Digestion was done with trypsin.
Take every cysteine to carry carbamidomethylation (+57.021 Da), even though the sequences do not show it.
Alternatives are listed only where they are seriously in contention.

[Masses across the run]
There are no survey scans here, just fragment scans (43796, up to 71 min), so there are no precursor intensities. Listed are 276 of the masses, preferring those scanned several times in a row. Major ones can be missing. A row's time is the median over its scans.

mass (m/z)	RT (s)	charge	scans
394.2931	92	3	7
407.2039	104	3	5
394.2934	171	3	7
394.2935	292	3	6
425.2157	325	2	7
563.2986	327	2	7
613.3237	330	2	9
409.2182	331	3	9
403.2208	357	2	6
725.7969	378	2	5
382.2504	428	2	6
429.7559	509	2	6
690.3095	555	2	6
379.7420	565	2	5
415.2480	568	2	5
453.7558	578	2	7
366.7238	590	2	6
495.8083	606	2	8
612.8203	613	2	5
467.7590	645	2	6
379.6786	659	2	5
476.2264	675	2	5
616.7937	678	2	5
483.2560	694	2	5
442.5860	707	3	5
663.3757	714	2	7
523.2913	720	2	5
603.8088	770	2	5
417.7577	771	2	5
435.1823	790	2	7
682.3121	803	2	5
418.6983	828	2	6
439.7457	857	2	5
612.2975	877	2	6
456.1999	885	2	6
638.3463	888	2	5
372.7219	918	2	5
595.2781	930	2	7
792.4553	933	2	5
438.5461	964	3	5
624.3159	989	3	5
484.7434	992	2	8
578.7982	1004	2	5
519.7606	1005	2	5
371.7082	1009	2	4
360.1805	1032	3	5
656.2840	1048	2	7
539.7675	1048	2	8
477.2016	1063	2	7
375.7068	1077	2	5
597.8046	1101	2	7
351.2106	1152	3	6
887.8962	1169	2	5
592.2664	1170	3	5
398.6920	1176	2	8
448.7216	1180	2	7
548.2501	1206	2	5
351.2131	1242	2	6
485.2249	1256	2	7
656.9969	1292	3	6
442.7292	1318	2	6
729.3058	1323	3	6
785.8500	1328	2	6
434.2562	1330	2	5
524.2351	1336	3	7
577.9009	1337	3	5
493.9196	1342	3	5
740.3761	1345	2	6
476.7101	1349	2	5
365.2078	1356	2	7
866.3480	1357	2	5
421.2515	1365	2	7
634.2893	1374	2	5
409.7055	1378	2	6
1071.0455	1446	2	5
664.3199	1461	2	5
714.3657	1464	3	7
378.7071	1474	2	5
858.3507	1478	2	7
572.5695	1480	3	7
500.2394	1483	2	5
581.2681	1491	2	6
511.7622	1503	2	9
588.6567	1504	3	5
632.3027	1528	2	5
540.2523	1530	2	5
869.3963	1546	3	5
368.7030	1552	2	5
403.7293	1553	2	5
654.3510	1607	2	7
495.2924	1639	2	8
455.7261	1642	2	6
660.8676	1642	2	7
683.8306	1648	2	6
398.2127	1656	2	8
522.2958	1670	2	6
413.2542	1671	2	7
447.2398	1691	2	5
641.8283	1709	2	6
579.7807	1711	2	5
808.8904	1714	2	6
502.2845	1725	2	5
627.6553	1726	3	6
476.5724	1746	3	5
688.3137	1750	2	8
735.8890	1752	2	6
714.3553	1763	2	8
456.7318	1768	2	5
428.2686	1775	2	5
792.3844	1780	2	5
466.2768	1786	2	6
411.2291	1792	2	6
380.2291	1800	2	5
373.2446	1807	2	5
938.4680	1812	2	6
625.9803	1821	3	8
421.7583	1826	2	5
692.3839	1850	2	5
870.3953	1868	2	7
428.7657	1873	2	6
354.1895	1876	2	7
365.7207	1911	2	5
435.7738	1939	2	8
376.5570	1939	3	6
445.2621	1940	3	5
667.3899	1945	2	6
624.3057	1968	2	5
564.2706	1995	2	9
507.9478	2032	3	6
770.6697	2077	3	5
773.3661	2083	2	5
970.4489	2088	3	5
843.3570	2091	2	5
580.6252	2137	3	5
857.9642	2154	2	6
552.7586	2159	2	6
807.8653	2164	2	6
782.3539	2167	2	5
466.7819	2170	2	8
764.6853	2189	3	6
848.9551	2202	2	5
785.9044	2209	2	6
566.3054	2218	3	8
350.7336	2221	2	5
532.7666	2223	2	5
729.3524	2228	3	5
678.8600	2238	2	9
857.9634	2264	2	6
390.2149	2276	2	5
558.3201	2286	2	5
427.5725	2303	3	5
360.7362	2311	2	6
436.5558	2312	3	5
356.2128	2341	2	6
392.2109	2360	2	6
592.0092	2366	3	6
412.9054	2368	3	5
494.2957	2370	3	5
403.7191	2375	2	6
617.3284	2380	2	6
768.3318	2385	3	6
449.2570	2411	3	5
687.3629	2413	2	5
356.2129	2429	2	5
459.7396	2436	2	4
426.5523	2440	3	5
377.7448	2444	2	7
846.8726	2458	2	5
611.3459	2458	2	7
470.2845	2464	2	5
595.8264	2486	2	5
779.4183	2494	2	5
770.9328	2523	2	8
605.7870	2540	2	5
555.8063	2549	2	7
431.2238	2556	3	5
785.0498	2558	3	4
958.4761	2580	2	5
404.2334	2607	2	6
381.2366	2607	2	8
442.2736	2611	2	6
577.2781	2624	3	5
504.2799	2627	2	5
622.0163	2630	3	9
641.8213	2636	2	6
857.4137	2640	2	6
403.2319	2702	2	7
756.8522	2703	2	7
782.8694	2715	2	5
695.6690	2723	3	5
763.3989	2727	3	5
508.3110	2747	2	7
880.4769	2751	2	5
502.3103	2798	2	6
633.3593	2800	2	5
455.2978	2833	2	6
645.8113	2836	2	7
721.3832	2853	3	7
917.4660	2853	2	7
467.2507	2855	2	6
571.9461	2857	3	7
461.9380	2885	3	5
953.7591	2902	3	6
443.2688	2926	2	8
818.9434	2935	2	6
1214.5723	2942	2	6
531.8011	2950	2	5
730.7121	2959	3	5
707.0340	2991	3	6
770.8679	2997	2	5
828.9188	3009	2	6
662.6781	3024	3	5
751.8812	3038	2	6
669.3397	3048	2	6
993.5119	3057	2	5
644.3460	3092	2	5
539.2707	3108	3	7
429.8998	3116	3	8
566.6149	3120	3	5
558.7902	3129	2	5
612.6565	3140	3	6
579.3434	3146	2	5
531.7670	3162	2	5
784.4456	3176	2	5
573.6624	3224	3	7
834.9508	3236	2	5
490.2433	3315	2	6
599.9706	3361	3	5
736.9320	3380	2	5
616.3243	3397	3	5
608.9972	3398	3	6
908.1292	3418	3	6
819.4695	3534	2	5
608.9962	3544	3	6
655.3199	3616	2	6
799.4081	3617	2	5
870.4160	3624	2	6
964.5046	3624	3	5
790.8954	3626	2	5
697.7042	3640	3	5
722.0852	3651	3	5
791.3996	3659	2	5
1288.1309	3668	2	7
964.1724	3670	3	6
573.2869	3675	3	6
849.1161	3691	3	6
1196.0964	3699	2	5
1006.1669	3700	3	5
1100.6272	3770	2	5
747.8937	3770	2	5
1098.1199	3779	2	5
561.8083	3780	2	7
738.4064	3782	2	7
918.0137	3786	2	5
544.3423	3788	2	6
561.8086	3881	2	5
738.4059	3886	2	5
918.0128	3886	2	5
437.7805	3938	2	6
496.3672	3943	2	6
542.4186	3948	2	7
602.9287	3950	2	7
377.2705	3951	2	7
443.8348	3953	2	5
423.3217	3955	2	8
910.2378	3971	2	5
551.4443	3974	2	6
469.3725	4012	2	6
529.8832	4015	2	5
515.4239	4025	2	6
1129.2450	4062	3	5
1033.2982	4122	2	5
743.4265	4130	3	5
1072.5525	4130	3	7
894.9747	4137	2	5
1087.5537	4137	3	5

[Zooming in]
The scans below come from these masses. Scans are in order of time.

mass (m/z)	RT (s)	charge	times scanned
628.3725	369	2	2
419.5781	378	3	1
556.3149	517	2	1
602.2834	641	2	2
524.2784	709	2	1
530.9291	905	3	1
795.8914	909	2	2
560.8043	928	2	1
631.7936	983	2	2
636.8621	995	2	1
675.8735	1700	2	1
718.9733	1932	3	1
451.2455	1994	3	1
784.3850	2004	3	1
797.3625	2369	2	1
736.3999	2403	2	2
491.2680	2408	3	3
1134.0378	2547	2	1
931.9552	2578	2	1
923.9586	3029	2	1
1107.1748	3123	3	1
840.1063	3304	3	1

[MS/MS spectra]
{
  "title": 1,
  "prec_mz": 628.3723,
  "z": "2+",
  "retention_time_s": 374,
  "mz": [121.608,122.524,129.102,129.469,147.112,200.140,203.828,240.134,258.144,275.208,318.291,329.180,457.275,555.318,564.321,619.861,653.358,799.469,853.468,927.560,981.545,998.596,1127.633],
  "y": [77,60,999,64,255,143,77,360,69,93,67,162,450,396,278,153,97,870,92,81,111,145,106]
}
Peptide candidates: {"KEAKPAVEQKK": 0.99}
Identified fragments:
147.11  y1
275.21  y2
799.47  y7
927.56  y8
998.60  y9
1127.63  y10
564.32  y10²⁺
258.14  b2
329.18  b3
457.28  b4
853.47  b8
981.55  b9
555.32  b10²⁺
129.10  y1-H2O
240.13  b2-H2O
619.86  parent-NH3²⁺
200.14  AK internal
653.36  PAVEQK internal

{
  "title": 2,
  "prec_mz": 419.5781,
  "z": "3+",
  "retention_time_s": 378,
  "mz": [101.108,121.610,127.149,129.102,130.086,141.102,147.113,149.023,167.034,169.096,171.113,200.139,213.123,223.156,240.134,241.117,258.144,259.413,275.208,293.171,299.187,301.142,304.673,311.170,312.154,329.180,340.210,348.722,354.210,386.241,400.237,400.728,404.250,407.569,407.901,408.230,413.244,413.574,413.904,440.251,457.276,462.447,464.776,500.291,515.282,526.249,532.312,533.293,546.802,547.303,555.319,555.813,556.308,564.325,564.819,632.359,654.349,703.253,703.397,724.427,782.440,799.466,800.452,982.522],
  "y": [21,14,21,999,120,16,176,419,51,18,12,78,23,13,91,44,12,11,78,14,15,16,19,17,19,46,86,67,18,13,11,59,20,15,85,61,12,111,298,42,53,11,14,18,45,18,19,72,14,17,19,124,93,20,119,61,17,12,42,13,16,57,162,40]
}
Against scan 1, this peptide measures about 0.98 Da heavier. Shared peaks include scan 1's b2, b3, b4, y1 and y2. Moved by the same mass, divided by the ion's charge: that scan's b9 to 982.52, b10²⁺ to 555.81, y7 to 800.45, y10²⁺ to 564.82.
Peptide candidates: {"KEAKPAVEQ(deam)KK": 0.99}
Identified fragments:
147.11  y1
275.21  y2
404.25  y3
533.29  y4
632.36  y5
703.40  y6
800.45  y7
400.73  y7²⁺
464.78  y8²⁺
500.29  y9²⁺
564.82  y10²⁺
258.14  b2
329.18  b3
457.28  b4
724.43  b7
982.52  b9
555.81  b10²⁺
129.10  y1-H2O
130.09  y1-NH3
386.24  y3-H2O
515.28  y4-H2O
782.44  y7-H2O
556.31  y10-NH3²⁺
240.13  b2-H2O
241.12  b2-NH3
311.17  b3-H2O
312.15  b3-NH3
440.25  b4-NH3
304.67  b6-NH3²⁺
354.21  b7-NH3²⁺
546.80  b10-H2O²⁺
547.30  b10-NH3²⁺
101.11  a1
413.57  parent-H2O³⁺
413.90  parent-NH3³⁺
141.10  PA-CO internal
169.10  PA internal
171.11  AV internal
200.14  AK internal
526.25  PAVEQ(deam) internal
654.35  PAVEQ(deam)K internal

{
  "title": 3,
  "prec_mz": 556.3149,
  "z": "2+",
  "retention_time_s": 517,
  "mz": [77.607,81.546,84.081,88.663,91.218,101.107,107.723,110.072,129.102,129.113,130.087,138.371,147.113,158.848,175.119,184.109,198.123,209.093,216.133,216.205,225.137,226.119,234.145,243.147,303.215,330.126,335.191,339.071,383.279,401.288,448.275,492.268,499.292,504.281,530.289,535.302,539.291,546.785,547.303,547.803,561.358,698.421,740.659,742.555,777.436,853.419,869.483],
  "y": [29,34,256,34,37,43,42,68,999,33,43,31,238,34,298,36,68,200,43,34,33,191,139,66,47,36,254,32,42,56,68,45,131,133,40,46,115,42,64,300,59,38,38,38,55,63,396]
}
Peptide candidates: {"NKGNHIITSK": 0.99}
Identified fragments:
147.11  y1
234.15  y2
335.19  y3
448.28  y4
561.36  y5
698.42  y6
869.48  y8
499.29  y9²⁺
243.15  b2
777.44  b7
129.10  y1-H2O
130.09  y1-NH3
216.13  y2-H2O
225.14  b2-H2O
226.12  b2-NH3
547.30  parent-H2O²⁺
547.80  parent-NH3²⁺
84.08  Imm-K-NH3
101.11  Imm-K
110.07  Imm-H

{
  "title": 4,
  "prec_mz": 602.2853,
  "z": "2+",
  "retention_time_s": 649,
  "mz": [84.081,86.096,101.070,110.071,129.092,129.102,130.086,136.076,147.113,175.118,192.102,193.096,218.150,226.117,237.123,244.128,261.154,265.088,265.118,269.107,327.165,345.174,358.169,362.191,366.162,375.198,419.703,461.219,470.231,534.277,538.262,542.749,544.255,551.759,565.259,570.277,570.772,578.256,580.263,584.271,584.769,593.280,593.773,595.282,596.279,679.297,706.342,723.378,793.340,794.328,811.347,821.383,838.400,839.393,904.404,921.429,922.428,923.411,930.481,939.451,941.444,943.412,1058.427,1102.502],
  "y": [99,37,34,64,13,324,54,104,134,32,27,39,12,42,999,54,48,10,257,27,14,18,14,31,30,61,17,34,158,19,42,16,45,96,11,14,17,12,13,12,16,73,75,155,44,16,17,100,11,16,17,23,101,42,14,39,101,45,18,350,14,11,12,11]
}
Peptide candidates: {"TYTDKGYNNK": 0.99}
Identified fragments:
147.11  y1
261.15  y2
375.20  y3
538.26  y4
595.28  y5
723.38  y6
362.19  y6²⁺
838.40  y7
419.70  y7²⁺
939.45  y8
470.23  y8²⁺
1102.50  y9
551.76  y9²⁺
265.12  b2
366.16  b3
943.41  b8
129.10  y1-H2O
130.09  y1-NH3
244.13  y2-NH3
358.17  y3-NH3
578.26  y5-NH3
706.34  y6-NH3
821.38  y7-NH3
921.43  y8-H2O
922.43  y8-NH3
461.22  y8-H2O²⁺
542.75  y9-H2O²⁺
237.12  a2
593.28  parent-H2O²⁺
593.77  parent-NH3²⁺
327.17  TDK-H2O internal
345.17  TDK internal
84.08  Imm-K-NH3
136.08  Imm-Y

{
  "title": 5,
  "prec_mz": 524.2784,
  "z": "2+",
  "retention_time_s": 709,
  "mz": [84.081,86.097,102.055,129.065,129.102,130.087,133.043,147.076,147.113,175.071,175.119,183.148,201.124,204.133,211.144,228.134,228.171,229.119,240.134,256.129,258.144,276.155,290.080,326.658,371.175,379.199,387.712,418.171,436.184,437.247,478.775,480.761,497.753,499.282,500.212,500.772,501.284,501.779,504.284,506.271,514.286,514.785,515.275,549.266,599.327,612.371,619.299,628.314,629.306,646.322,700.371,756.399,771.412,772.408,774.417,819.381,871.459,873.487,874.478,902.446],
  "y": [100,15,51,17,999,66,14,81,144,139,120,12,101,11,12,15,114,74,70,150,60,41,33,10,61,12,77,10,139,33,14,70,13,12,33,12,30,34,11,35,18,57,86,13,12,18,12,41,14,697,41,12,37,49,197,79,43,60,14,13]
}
Peptide candidates: {"SSVKPICEK": 0.99}
Identified fragments:
147.11  y1
276.16  y2
436.18  y3
549.27  y4
646.32  y5
774.42  y6
387.71  y6²⁺
873.49  y7
437.25  y7²⁺
480.76  y8²⁺
175.07  b2
499.28  b5
612.37  b6
772.41  b7
129.10  y1-H2O
130.09  y1-NH3
258.14  y2-H2O
418.17  y3-H2O
628.31  y5-H2O
756.40  y6-H2O
379.20  y6-NH3²⁺
256.13  b3-H2O
147.08  a2
515.28  parent-H2O²⁺
183.15  PI-CO internal
211.14  PI internal
228.17  VK internal
290.08  CE internal
371.18  PIC internal
84.08  Imm-K-NH3
86.10  Imm-L/I
102.06  Imm-E
133.04  Imm-C(cam)

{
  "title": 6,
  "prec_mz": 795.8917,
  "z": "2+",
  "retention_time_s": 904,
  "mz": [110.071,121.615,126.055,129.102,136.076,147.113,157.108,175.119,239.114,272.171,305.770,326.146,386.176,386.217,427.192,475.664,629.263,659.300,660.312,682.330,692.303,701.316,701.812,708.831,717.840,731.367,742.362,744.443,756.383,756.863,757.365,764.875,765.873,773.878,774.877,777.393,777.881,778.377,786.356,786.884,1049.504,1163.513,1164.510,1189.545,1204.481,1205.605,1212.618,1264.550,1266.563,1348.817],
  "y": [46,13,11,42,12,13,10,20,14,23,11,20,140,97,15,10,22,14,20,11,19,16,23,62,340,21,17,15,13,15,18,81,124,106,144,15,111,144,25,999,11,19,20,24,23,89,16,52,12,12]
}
Peptide candidates: {"RGGDGGEFGATTGRPR": 0.90}
Identified fragments:
175.12  y1
272.17  y2
1205.61  y12
717.84  y15²⁺
386.18  b4
629.26  b7
1163.51  b13
660.31  b14²⁺
708.83  b15²⁺
157.11  y1-H2O
786.88  parent-H2O²⁺
1164.51  b13+i

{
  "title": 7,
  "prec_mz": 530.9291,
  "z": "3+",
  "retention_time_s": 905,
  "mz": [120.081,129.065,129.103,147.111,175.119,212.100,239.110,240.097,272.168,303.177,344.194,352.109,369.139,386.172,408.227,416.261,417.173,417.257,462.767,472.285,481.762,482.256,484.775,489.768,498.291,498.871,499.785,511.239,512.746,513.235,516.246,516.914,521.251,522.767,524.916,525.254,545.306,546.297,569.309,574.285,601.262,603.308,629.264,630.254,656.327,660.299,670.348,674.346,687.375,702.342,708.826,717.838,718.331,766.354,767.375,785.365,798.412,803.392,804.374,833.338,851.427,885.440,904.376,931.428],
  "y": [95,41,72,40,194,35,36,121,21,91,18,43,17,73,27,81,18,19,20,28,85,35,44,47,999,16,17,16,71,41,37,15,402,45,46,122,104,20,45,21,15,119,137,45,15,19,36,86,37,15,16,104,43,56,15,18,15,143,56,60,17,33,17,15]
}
Same neutral mass as scan 6, in a different charge state and at about the same time. The peaks in common include scan 6's b4, b7, b14²⁺, b15²⁺, y1, y2 and y15²⁺.
Peptide candidates: {"RGGDGGEFGATTGRPR": 0.99}
Identified fragments:
175.12  y1
272.17  y2
687.38  y6
344.19  y6²⁺
408.23  y8²⁺
481.76  y9²⁺
603.31  y12²⁺
717.84  y15²⁺
386.17  b4
629.26  b7
833.34  b9
417.17  b9²⁺
904.38  b10
660.30  b14²⁺
708.83  b15²⁺
569.31  y5-NH3
670.35  y6-NH3
798.41  y8-NH3
601.26  a7
524.92  parent-H2O³⁺
525.25  parent-NH3³⁺
120.08  Imm-F

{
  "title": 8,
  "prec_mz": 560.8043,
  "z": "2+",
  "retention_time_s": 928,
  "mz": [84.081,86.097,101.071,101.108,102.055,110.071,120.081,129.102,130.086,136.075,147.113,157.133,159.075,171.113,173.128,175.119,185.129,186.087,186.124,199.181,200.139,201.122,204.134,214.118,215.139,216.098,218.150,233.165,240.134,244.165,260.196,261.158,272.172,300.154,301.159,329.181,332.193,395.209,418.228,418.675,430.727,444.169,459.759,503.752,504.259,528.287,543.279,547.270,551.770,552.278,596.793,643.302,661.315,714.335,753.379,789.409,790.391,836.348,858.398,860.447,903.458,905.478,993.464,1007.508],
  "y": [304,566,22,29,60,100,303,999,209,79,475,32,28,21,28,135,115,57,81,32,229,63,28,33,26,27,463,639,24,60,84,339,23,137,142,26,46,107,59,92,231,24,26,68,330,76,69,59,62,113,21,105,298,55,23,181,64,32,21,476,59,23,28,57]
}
Peptide candidates: {"LFAKNEAEAK": 0.99}
Identified fragments:
147.11  y1
218.15  y2
418.23  y4
547.27  y5
661.32  y6
789.41  y7
395.21  y7²⁺
860.45  y8
430.73  y8²⁺
1007.51  y9
504.26  y9²⁺
261.16  b2
332.19  b3
903.46  b8
129.10  y1-H2O
130.09  y1-NH3
200.14  y2-H2O
201.12  y2-NH3
329.18  y3-H2O
643.30  y6-H2O
233.17  a2
444.17  NEAE internal
84.08  Imm-K-NH3
86.10  Imm-L/I
101.11  Imm-K
102.06  Imm-E
120.08  Imm-F

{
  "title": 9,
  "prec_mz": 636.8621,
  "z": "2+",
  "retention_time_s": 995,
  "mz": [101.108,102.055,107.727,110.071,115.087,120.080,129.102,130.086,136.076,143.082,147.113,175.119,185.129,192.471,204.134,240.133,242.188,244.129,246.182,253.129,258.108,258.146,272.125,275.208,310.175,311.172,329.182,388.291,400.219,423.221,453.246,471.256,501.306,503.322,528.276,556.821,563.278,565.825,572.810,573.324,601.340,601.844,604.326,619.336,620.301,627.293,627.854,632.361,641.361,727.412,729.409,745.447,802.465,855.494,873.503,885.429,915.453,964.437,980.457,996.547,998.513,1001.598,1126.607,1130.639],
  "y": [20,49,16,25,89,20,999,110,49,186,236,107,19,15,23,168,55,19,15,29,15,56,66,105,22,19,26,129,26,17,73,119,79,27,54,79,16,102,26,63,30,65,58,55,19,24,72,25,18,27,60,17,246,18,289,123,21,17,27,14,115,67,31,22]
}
Peptide candidates: {"AAEKAGLEDLKK": 0.99}
Identified fragments:
147.11  y1
275.21  y2
388.29  y3
503.32  y4
632.36  y5
745.45  y6
802.47  y7
873.50  y8
1001.60  y9
501.31  y9²⁺
1130.64  y10
565.83  y10²⁺
601.34  y11²⁺
143.08  b2
272.13  b3
400.22  b4
471.26  b5
528.28  b6
641.36  b7
885.43  b9
998.51  b10
1126.61  b11
129.10  y1-H2O
130.09  y1-NH3
855.49  y8-H2O
556.82  y10-H2O²⁺
453.25  b5-H2O
115.09  a2
244.13  a3
627.85  parent-H2O²⁺
240.13  EK-H2O internal
242.19  LK internal
258.15  EK internal
311.17  AEK-H2O internal
329.18  AEK internal
101.11  Imm-K
102.06  Imm-E

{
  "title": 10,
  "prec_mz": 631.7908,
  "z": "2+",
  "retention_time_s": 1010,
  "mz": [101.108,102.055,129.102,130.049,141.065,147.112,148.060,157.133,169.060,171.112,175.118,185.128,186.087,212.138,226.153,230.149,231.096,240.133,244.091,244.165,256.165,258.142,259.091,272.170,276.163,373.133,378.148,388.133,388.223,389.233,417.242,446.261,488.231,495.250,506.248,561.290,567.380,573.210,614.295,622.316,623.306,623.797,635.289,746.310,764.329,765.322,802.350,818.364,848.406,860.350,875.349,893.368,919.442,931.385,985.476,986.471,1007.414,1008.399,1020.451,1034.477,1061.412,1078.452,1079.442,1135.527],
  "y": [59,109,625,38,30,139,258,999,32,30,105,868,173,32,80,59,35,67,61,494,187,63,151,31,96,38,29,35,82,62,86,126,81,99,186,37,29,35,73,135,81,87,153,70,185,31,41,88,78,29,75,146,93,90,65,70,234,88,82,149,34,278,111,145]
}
Peptide candidates: {"KTEEEEASDPK": 0.80}
Identified fragments:
147.11  y1
244.17  y2
230.15  b2
488.23  b4
746.31  b6
129.10  y1-H2O
226.15  y2-H2O
212.14  b2-H2O
101.11  a1
102.06  Imm-E
Probably mixed in: KTDAGMVDTTPK (2+, m/z 632.32): y4 446.26, b8 818.36, y10 1034.48, y11 1135.53

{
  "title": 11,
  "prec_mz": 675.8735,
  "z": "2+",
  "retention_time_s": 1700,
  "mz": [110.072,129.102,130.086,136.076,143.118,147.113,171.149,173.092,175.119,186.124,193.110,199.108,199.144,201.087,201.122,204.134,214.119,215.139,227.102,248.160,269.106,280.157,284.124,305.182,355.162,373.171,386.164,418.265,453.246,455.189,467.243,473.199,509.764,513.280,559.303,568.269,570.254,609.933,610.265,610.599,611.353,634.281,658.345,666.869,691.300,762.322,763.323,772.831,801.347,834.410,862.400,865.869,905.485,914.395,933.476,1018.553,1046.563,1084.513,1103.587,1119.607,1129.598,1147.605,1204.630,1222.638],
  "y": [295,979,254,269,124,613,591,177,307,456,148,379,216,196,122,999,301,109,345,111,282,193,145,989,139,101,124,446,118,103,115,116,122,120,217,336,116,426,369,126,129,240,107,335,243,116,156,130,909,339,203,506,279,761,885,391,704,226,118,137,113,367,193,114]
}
Peptide candidates: {"IRNEYTGVLTGK": 0.99}
Identified fragments:
147.11  y1
204.13  y2
305.18  y3
418.27  y4
513.28  b4
834.41  b7
933.48  b8
467.24  b8²⁺
1046.56  b9
1147.61  b10
1204.63  b11
129.10  y1-H2O
130.09  y1-NH3
186.12  y2-H2O
1129.60  b10-H2O
905.49  a8
666.87  parent-H2O²⁺
136.08  Imm-Y

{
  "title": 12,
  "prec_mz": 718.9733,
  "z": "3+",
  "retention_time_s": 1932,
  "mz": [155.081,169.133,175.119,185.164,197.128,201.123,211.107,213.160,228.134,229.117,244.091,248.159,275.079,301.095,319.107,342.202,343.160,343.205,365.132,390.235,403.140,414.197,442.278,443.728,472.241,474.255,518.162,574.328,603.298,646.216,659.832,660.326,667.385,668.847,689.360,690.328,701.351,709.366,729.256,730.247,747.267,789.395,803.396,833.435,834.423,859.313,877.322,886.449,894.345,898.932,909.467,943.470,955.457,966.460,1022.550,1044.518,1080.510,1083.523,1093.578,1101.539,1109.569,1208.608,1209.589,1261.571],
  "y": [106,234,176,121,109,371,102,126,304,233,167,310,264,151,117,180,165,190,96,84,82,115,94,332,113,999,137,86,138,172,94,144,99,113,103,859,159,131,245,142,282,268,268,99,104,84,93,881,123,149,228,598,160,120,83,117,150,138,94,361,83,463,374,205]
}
Peptide candidates: {"NCQDQTFCGTGPVSEPETK": 0.99}
Identified fragments:
248.16  y2
474.26  y4
603.30  y5
690.33  y6
789.40  y7
886.45  y8
443.73  y8²⁺
943.47  y9
472.24  y9²⁺
1044.52  y10
1101.54  y11
1261.57  y12
275.08  b2
403.14  b3
518.16  b4
646.22  b5
747.27  b6
894.35  b7
229.12  y4-NH3²⁺
1083.52  y11-H2O
729.26  b6-H2O
730.25  b6-NH3
877.32  b7-NH3
155.08  GP internal
169.13  PV-CO internal
197.13  PV internal
244.09  QD internal
301.10  CGT-H2O internal
319.11  CGT internal

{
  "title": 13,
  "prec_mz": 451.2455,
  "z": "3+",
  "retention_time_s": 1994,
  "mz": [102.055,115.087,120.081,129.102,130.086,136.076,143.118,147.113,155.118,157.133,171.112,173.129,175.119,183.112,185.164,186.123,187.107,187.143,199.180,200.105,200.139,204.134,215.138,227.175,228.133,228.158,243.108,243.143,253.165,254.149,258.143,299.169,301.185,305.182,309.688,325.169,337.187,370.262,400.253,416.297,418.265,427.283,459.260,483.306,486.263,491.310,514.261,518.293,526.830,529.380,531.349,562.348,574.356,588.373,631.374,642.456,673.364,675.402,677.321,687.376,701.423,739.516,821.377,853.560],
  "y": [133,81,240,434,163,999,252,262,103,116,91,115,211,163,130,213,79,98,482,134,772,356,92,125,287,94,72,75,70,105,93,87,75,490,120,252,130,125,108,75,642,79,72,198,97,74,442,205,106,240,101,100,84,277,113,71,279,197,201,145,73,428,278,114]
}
Compared with scan 11, this peptide measures about 0.98 Da heavier. Shared peaks include that scan's y1, y2, y3 and y4. Shifted by that mass: that scan's b4 to 514.26.
Peptide candidates: {"IRN(deam)EYTGVLTGK": 0.95}
Identified fragments:
147.11  y1
204.13  y2
305.18  y3
418.27  y4
574.36  y6
675.40  y7
514.26  b4
677.32  b5
129.10  y1-H2O
130.09  y1-NH3
186.12  y2-H2O
187.11  y2-NH3
400.25  y4-H2O
253.17  b2-NH3
486.26  a4
258.14  TGV internal
102.06  Imm-E
136.08  Imm-Y

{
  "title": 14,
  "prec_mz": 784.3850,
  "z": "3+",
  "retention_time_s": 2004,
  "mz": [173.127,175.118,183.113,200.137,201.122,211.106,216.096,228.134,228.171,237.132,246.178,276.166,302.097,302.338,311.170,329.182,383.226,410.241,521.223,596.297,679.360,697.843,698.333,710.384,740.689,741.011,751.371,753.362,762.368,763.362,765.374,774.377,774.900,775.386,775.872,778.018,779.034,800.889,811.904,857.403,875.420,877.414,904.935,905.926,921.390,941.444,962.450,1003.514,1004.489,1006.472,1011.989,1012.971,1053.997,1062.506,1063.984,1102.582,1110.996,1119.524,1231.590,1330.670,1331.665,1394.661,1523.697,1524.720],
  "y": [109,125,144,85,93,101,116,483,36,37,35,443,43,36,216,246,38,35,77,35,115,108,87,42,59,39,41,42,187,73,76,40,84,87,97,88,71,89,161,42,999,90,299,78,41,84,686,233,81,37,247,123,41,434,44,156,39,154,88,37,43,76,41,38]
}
Peptide candidates: {"INTVDGEVEYEVKPGTQTDTR": 0.99}
Identified fragments:
175.12  y1
276.17  y2
875.42  y8
1003.51  y9
1102.58  y10
697.84  y12²⁺
762.37  y13²⁺
811.90  y14²⁺
904.94  y16²⁺
962.45  y17²⁺
1011.99  y18²⁺
1062.51  y19²⁺
1119.52  y20²⁺
228.13  b2
329.18  b3
857.40  y8-H2O
753.36  y13-H2O²⁺
1054.00  y19-NH3²⁺
211.11  b2-NH3
311.17  b3-H2O
410.24  b4-H2O
200.14  a2
173.13  TV-CO internal
183.11  TV-H2O internal
201.12  TV internal
216.10  NT internal
228.17  VK internal
302.10  DGE internal
521.22  EVEY internal

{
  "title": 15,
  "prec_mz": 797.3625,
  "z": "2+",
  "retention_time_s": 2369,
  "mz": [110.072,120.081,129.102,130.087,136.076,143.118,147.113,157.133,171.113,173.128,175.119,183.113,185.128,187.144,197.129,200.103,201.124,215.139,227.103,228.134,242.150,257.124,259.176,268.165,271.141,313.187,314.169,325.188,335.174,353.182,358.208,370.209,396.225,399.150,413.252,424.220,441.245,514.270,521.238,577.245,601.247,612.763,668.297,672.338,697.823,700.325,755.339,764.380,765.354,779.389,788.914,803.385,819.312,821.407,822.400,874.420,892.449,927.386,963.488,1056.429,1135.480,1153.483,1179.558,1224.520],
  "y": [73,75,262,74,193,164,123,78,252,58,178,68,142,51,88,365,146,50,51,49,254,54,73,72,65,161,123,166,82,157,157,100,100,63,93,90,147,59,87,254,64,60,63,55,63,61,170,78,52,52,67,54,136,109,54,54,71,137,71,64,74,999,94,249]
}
Peptide candidates: {"GLAQAPEGDSFADGMK": 0.99}
Identified fragments:
147.11  y1
335.17  y3
521.24  y5
755.34  y7
927.39  y9
1056.43  y10
1153.48  y11
577.25  y11²⁺
1224.52  y12
612.76  y12²⁺
171.11  b2
242.15  b3
370.21  b4
441.25  b5
129.10  y1-H2O
130.09  y1-NH3
1135.48  y11-H2O
353.18  b4-NH3
424.22  b5-NH3
143.12  a2
413.25  a5
157.13  LA-CO internal
185.13  LA internal
200.10  AQ internal
227.10  PE internal
271.14  AQA internal
313.19  LAQ internal
399.15  PEGD internal
120.08  Imm-F

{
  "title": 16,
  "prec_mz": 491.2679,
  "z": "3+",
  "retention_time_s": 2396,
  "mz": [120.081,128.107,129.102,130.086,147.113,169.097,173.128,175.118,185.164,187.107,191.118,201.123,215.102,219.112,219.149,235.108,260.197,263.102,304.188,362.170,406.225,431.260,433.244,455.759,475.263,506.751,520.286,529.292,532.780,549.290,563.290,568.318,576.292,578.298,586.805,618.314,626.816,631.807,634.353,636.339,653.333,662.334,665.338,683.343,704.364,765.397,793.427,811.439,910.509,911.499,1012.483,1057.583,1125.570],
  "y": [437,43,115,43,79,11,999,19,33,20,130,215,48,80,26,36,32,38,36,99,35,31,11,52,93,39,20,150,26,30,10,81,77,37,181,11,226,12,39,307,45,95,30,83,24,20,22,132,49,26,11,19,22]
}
Peptide candidates: {"SIVDFVKDHGNIK": 0.99}
Identified fragments:
147.11  y1
260.20  y2
431.26  y4
568.32  y5
683.34  y6
811.44  y7
406.23  y7²⁺
910.51  y8
455.76  y8²⁺
1057.58  y9
529.29  y9²⁺
586.81  y10²⁺
636.34  y11²⁺
201.12  b2
129.10  y1-H2O
130.09  y1-NH3
665.34  y6-H2O
793.43  y7-H2O
520.29  y9-H2O²⁺
578.30  y10-NH3²⁺
173.13  a2
187.11  VD-CO internal
215.10  VD internal
235.11  DF-CO internal
263.10  DF internal
362.17  VDF internal
120.08  Imm-F

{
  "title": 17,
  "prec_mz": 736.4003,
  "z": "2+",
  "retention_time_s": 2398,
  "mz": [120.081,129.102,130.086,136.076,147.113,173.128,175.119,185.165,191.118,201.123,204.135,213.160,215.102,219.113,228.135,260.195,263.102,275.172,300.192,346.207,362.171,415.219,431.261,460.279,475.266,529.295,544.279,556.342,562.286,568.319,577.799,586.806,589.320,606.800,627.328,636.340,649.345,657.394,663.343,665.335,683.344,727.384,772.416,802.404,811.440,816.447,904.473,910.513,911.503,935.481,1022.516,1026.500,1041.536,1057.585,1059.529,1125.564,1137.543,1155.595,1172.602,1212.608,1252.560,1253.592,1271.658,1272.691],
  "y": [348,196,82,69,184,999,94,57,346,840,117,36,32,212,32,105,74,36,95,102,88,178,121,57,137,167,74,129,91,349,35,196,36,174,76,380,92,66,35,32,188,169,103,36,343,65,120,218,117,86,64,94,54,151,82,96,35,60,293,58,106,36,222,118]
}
Same neutral mass as scan 16, at another charge and at about the same time. The peaks in common include scan 16's y5, y6, y7, y8, y9, y9²⁺, y10²⁺ and y11²⁺.
Peptide candidates: {"SIVDFVKDHGNIK": 0.99}
Identified fragments:
147.11  y1
260.20  y2
431.26  y4
568.32  y5
683.34  y6
811.44  y7
910.51  y8
1057.59  y9
529.30  y9²⁺
1172.60  y10
586.81  y10²⁺
636.34  y11²⁺
201.12  b2
300.19  b3
415.22  b4
562.29  b5
904.47  b8
1041.54  b9
1212.61  b11
606.80  b11²⁺
663.34  b12²⁺
129.10  y1-H2O
130.09  y1-NH3
665.34  y6-H2O
577.80  y10-H2O²⁺
627.33  y11-H2O²⁺
544.28  b5-H2O
772.42  b7-NH3
173.13  a2
185.17  IV-CO internal
213.16  IV internal
215.10  VD internal
228.14  NI internal
263.10  DF internal
362.17  VDF internal
120.08  Imm-F
Probably mixed in: ADLNNENLEALEK (2+, m/z 736.87): y4 460.28, y5 589.32, y7 816.45, y9 1059.53

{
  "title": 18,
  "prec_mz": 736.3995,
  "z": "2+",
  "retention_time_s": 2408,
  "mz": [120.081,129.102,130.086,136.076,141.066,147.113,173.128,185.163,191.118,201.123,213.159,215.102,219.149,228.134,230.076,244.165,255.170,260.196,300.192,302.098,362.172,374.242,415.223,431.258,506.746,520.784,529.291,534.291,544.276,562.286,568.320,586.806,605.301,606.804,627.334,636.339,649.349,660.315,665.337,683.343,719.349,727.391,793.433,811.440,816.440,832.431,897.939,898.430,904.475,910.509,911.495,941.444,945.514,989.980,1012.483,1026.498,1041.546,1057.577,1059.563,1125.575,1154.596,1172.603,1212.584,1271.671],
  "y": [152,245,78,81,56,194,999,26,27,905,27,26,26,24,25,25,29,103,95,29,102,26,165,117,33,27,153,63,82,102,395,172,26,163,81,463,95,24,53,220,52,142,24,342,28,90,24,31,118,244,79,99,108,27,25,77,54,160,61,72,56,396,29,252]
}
The same precursor as scan 17 and at about the same time. Recurring here: that scan's y6, y7, y8, y9, y9²⁺, y10, y10²⁺ and y11²⁺.
Peptide candidates: {"SIVDFVKDHGNIK": 0.99}
Identified fragments:
147.11  y1
260.20  y2
374.24  y3
431.26  y4
568.32  y5
683.34  y6
811.44  y7
910.51  y8
1057.58  y9
529.29  y9²⁺
1172.60  y10
586.81  y10²⁺
1271.67  y11
636.34  y11²⁺
201.12  b2
300.19  b3
562.29  b5
904.48  b8
606.80  b11²⁺
129.10  y1-H2O
130.09  y1-NH3
665.34  y6-H2O
793.43  y7-H2O
520.78  y9-NH3²⁺
1154.60  y10-H2O
627.33  y11-H2O²⁺
544.28  b5-H2O
173.13  a2
534.29  a5
727.39  parent-H2O²⁺
185.16  IV-CO internal
213.16  IV internal
215.10  VD internal
228.13  NI internal
362.17  VDF internal
120.08  Imm-F

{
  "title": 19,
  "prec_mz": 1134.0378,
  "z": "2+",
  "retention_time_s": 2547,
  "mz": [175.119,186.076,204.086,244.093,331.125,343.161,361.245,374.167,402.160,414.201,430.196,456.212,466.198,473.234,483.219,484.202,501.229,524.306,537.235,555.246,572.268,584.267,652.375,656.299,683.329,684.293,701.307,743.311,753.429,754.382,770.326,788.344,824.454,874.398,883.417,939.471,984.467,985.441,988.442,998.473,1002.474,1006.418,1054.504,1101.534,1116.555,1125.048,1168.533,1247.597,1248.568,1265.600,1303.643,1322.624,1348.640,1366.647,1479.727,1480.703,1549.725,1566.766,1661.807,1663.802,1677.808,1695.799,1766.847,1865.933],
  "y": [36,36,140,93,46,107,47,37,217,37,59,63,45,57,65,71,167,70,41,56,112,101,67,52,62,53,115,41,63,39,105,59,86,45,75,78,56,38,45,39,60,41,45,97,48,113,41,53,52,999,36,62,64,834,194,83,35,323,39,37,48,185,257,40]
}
Peptide candidates: {"ASNEVAESITPNDDATQYTIK": 0.99}
Identified fragments:
361.25  y3
524.31  y4
652.38  y5
824.45  y7
939.47  y8
1054.50  y9
1168.53  y10
1265.60  y11
1366.65  y12
1479.73  y13
1566.77  y14
1695.80  y15
1766.85  y16
1865.93  y17
402.16  b4
501.23  b5
572.27  b6
701.31  b7
788.34  b8
1002.47  b10
1247.60  y11-H2O
1248.57  y11-NH3
1348.64  y12-H2O
1549.73  y14-NH3
1677.81  y15-H2O
483.22  b5-H2O
484.20  b5-NH3
555.25  b6-NH3
684.29  b7-NH3
770.33  b8-H2O
883.42  b9-H2O
984.47  b10-H2O
985.44  b10-NH3
374.17  a4
473.23  a5
1125.05  parent-H2O²⁺
244.09  NE internal
331.13  SNE internal
343.16  NEV internal
414.20  NEVA internal
430.20  SNEV internal

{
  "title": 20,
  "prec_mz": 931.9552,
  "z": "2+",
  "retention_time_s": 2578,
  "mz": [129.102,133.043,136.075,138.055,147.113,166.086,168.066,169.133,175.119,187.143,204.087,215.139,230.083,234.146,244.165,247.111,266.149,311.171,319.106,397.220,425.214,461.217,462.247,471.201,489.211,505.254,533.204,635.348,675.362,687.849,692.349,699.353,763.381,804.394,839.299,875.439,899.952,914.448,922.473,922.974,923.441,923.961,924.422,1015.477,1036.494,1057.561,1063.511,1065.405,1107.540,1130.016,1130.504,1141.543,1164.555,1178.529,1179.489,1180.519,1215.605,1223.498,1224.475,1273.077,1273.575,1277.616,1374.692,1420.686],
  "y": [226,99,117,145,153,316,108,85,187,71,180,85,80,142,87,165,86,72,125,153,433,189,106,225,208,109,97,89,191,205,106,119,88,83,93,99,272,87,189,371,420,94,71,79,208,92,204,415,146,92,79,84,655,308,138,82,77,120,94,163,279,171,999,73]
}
Peptide candidates: {"GLGGGM(ox)PIGAICATEEVSK": 0.99}
Identified fragments:
147.11  y1
234.15  y2
462.25  y4
692.35  y6
763.38  y7
1036.49  y9
1107.54  y10
1164.56  y11
1374.69  y13
687.85  y13²⁺
489.21  b6
699.35  b8
129.10  y1-H2O
425.21  b6-CH4SO
471.20  b6-H2O
635.35  b8-CH4SO
922.47  b11-H2O
461.22  a6
899.95  parent-CH4SO²⁺
923.44  parent-NH3²⁺
319.11  GGGM(ox) internal
133.04  Imm-C(cam)

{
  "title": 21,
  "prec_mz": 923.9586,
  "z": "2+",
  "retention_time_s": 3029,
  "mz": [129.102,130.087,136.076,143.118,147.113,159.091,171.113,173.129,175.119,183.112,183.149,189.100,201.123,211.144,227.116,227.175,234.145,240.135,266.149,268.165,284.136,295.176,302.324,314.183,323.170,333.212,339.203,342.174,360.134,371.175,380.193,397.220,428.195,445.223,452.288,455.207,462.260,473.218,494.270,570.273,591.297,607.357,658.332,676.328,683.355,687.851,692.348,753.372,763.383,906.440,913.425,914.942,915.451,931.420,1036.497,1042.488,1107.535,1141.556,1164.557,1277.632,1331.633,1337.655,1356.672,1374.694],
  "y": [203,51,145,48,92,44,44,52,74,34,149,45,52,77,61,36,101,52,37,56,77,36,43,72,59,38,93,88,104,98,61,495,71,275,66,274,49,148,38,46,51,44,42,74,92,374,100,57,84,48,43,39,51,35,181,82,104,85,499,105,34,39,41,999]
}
Against scan 20, the neutral mass is about 15.99 Da lighter. Shared peaks include that scan's y4, y6, y7, y9, y10, y11, y13 and y13²⁺. Moved by the same mass: that scan's b6 to 473.22, b8 to 683.36.
Peptide candidates: {"GLGGGMPIGAICATEEVSK": 0.99}
Identified fragments:
147.11  y1
234.15  y2
333.21  y3
462.26  y4
591.30  y5
692.35  y6
763.38  y7
1036.50  y9
1107.54  y10
1164.56  y11
1277.63  y12
1374.69  y13
687.85  y13²⁺
753.37  y14²⁺
171.11  b2
342.17  b5
473.22  b6
570.27  b7
683.36  b8
129.10  y1-H2O
130.09  y1-NH3
1356.67  y13-H2O
455.21  b6-H2O
143.12  a2
314.18  a5
445.22  a6
914.94  parent-H2O²⁺
183.15  PI-CO internal
211.14  PI internal
268.17  PIG internal
339.20  PIGA internal
452.29  PIGAI internal
915.45  parent-H2O²⁺+i

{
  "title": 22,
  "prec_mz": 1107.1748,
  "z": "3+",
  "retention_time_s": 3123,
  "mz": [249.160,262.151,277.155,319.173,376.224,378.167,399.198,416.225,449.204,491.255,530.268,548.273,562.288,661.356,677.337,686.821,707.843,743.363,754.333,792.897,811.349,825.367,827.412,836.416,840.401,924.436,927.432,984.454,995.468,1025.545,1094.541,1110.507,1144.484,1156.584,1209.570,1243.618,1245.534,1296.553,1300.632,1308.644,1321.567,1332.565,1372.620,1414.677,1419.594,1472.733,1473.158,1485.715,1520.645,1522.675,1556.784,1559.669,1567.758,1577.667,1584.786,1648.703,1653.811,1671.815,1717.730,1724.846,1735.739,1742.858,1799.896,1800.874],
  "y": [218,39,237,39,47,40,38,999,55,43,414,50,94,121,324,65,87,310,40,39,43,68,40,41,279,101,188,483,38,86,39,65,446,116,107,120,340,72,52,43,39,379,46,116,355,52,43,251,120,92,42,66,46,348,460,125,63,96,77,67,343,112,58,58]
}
Peptide candidates: {"IYVDAVINHMSGNAVSAGTSSTCGSYFNPGSR": 0.99}
Identified fragments:
262.15  y2
319.17  y3
416.23  y4
530.27  y5
677.34  y6
840.40  y7
927.43  y8
984.45  y9
1144.48  y10
1245.53  y11
1332.57  y12
1419.59  y13
1520.65  y14
1577.67  y15
1648.70  y16
1735.74  y17
277.16  b2
376.22  b3
491.26  b4
562.29  b5
661.36  b6
1025.55  b9
1156.58  b10
1243.62  b11
1300.63  b12
1414.68  b13
707.84  b13²⁺
1485.72  b14
743.36  b14²⁺
1584.79  b15
792.90  b15²⁺
1671.82  b16
836.42  b16²⁺
1742.86  b17
399.20  y4-NH3
1559.67  y15-H2O
1717.73  y17-H2O
1321.57  y26-NH3²⁺
1567.76  b15-NH3
1653.81  b16-H2O
827.41  b16-H2O²⁺
1724.85  b17-H2O
249.16  a2
1556.78  a15
378.17  YVD internal
449.20  YVDA internal

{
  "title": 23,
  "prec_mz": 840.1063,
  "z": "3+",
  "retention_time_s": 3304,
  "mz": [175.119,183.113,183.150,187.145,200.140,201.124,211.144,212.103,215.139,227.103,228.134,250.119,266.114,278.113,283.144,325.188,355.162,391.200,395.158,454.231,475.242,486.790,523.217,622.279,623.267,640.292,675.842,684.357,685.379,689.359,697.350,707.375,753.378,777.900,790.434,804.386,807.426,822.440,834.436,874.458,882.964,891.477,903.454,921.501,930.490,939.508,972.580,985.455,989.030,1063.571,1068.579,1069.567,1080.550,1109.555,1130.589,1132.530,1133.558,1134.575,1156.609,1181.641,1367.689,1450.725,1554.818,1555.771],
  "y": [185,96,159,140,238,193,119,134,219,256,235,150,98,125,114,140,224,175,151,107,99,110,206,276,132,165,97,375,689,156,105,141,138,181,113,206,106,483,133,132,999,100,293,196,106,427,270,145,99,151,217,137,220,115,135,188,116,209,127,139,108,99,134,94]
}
Peptide candidates: {"EGPEQVIPINSGDLFVHPLWNR picked at isotope +1": 0.99}
Identified fragments:
175.12  y1
475.24  y3
685.38  y5
822.44  y6
921.50  y7
1068.58  y8
1181.64  y9
777.90  y13²⁺
834.44  y14²⁺
882.96  y15²⁺
939.51  y16²⁺
989.03  y17²⁺
640.29  b6
753.38  b7
874.46  y15-NH3²⁺
930.49  y16-H2O²⁺
266.11  b3-H2O
395.16  b4-H2O
523.22  b5-H2O
622.28  b6-H2O
623.27  b6-NH3
183.15  IP-CO internal
200.14  QV-CO internal
211.14  IP internal
227.10  PE internal
228.13  QV internal
325.19  PIN internal
355.16  PEQ internal
454.23  PEQV internal

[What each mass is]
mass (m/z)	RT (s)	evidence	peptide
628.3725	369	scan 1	KEAKPAVEQKK
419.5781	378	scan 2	KEAKPAVEQ(deam)KK
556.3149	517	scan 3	NKGNHIITSK
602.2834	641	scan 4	TYTDKGYNNK
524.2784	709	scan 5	SSVKPICEK
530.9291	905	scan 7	RGGDGGEFGATTGRPR
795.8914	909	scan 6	RGGDGGEFGATTGRPR
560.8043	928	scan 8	LFAKNEAEAK
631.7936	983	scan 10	KTEEEEASDPK (uncertain)
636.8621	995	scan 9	AAEKAGLEDLKK
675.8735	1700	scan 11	IRNEYTGVLTGK
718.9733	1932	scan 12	NCQDQTFCGTGPVSEPETK
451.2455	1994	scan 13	IRN(deam)EYTGVLTGK
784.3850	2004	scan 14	INTVDGEVEYEVKPGTQTDTR
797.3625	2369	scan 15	GLAQAPEGDSFADGMK
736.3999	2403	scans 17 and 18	SIVDFVKDHGNIK
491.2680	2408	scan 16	SIVDFVKDHGNIK
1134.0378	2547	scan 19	ASNEVAESITPNDDATQYTIK
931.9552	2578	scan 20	GLGGGM(ox)PIGAICATEEVSK
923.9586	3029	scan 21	GLGGGMPIGAICATEEVSK
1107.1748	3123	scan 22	IYVDAVINHMSGNAVSAGTSSTCGSYFNPGSR
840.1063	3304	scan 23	EGPEQVIPINSGDLFVHPLWNR picked at isotope +1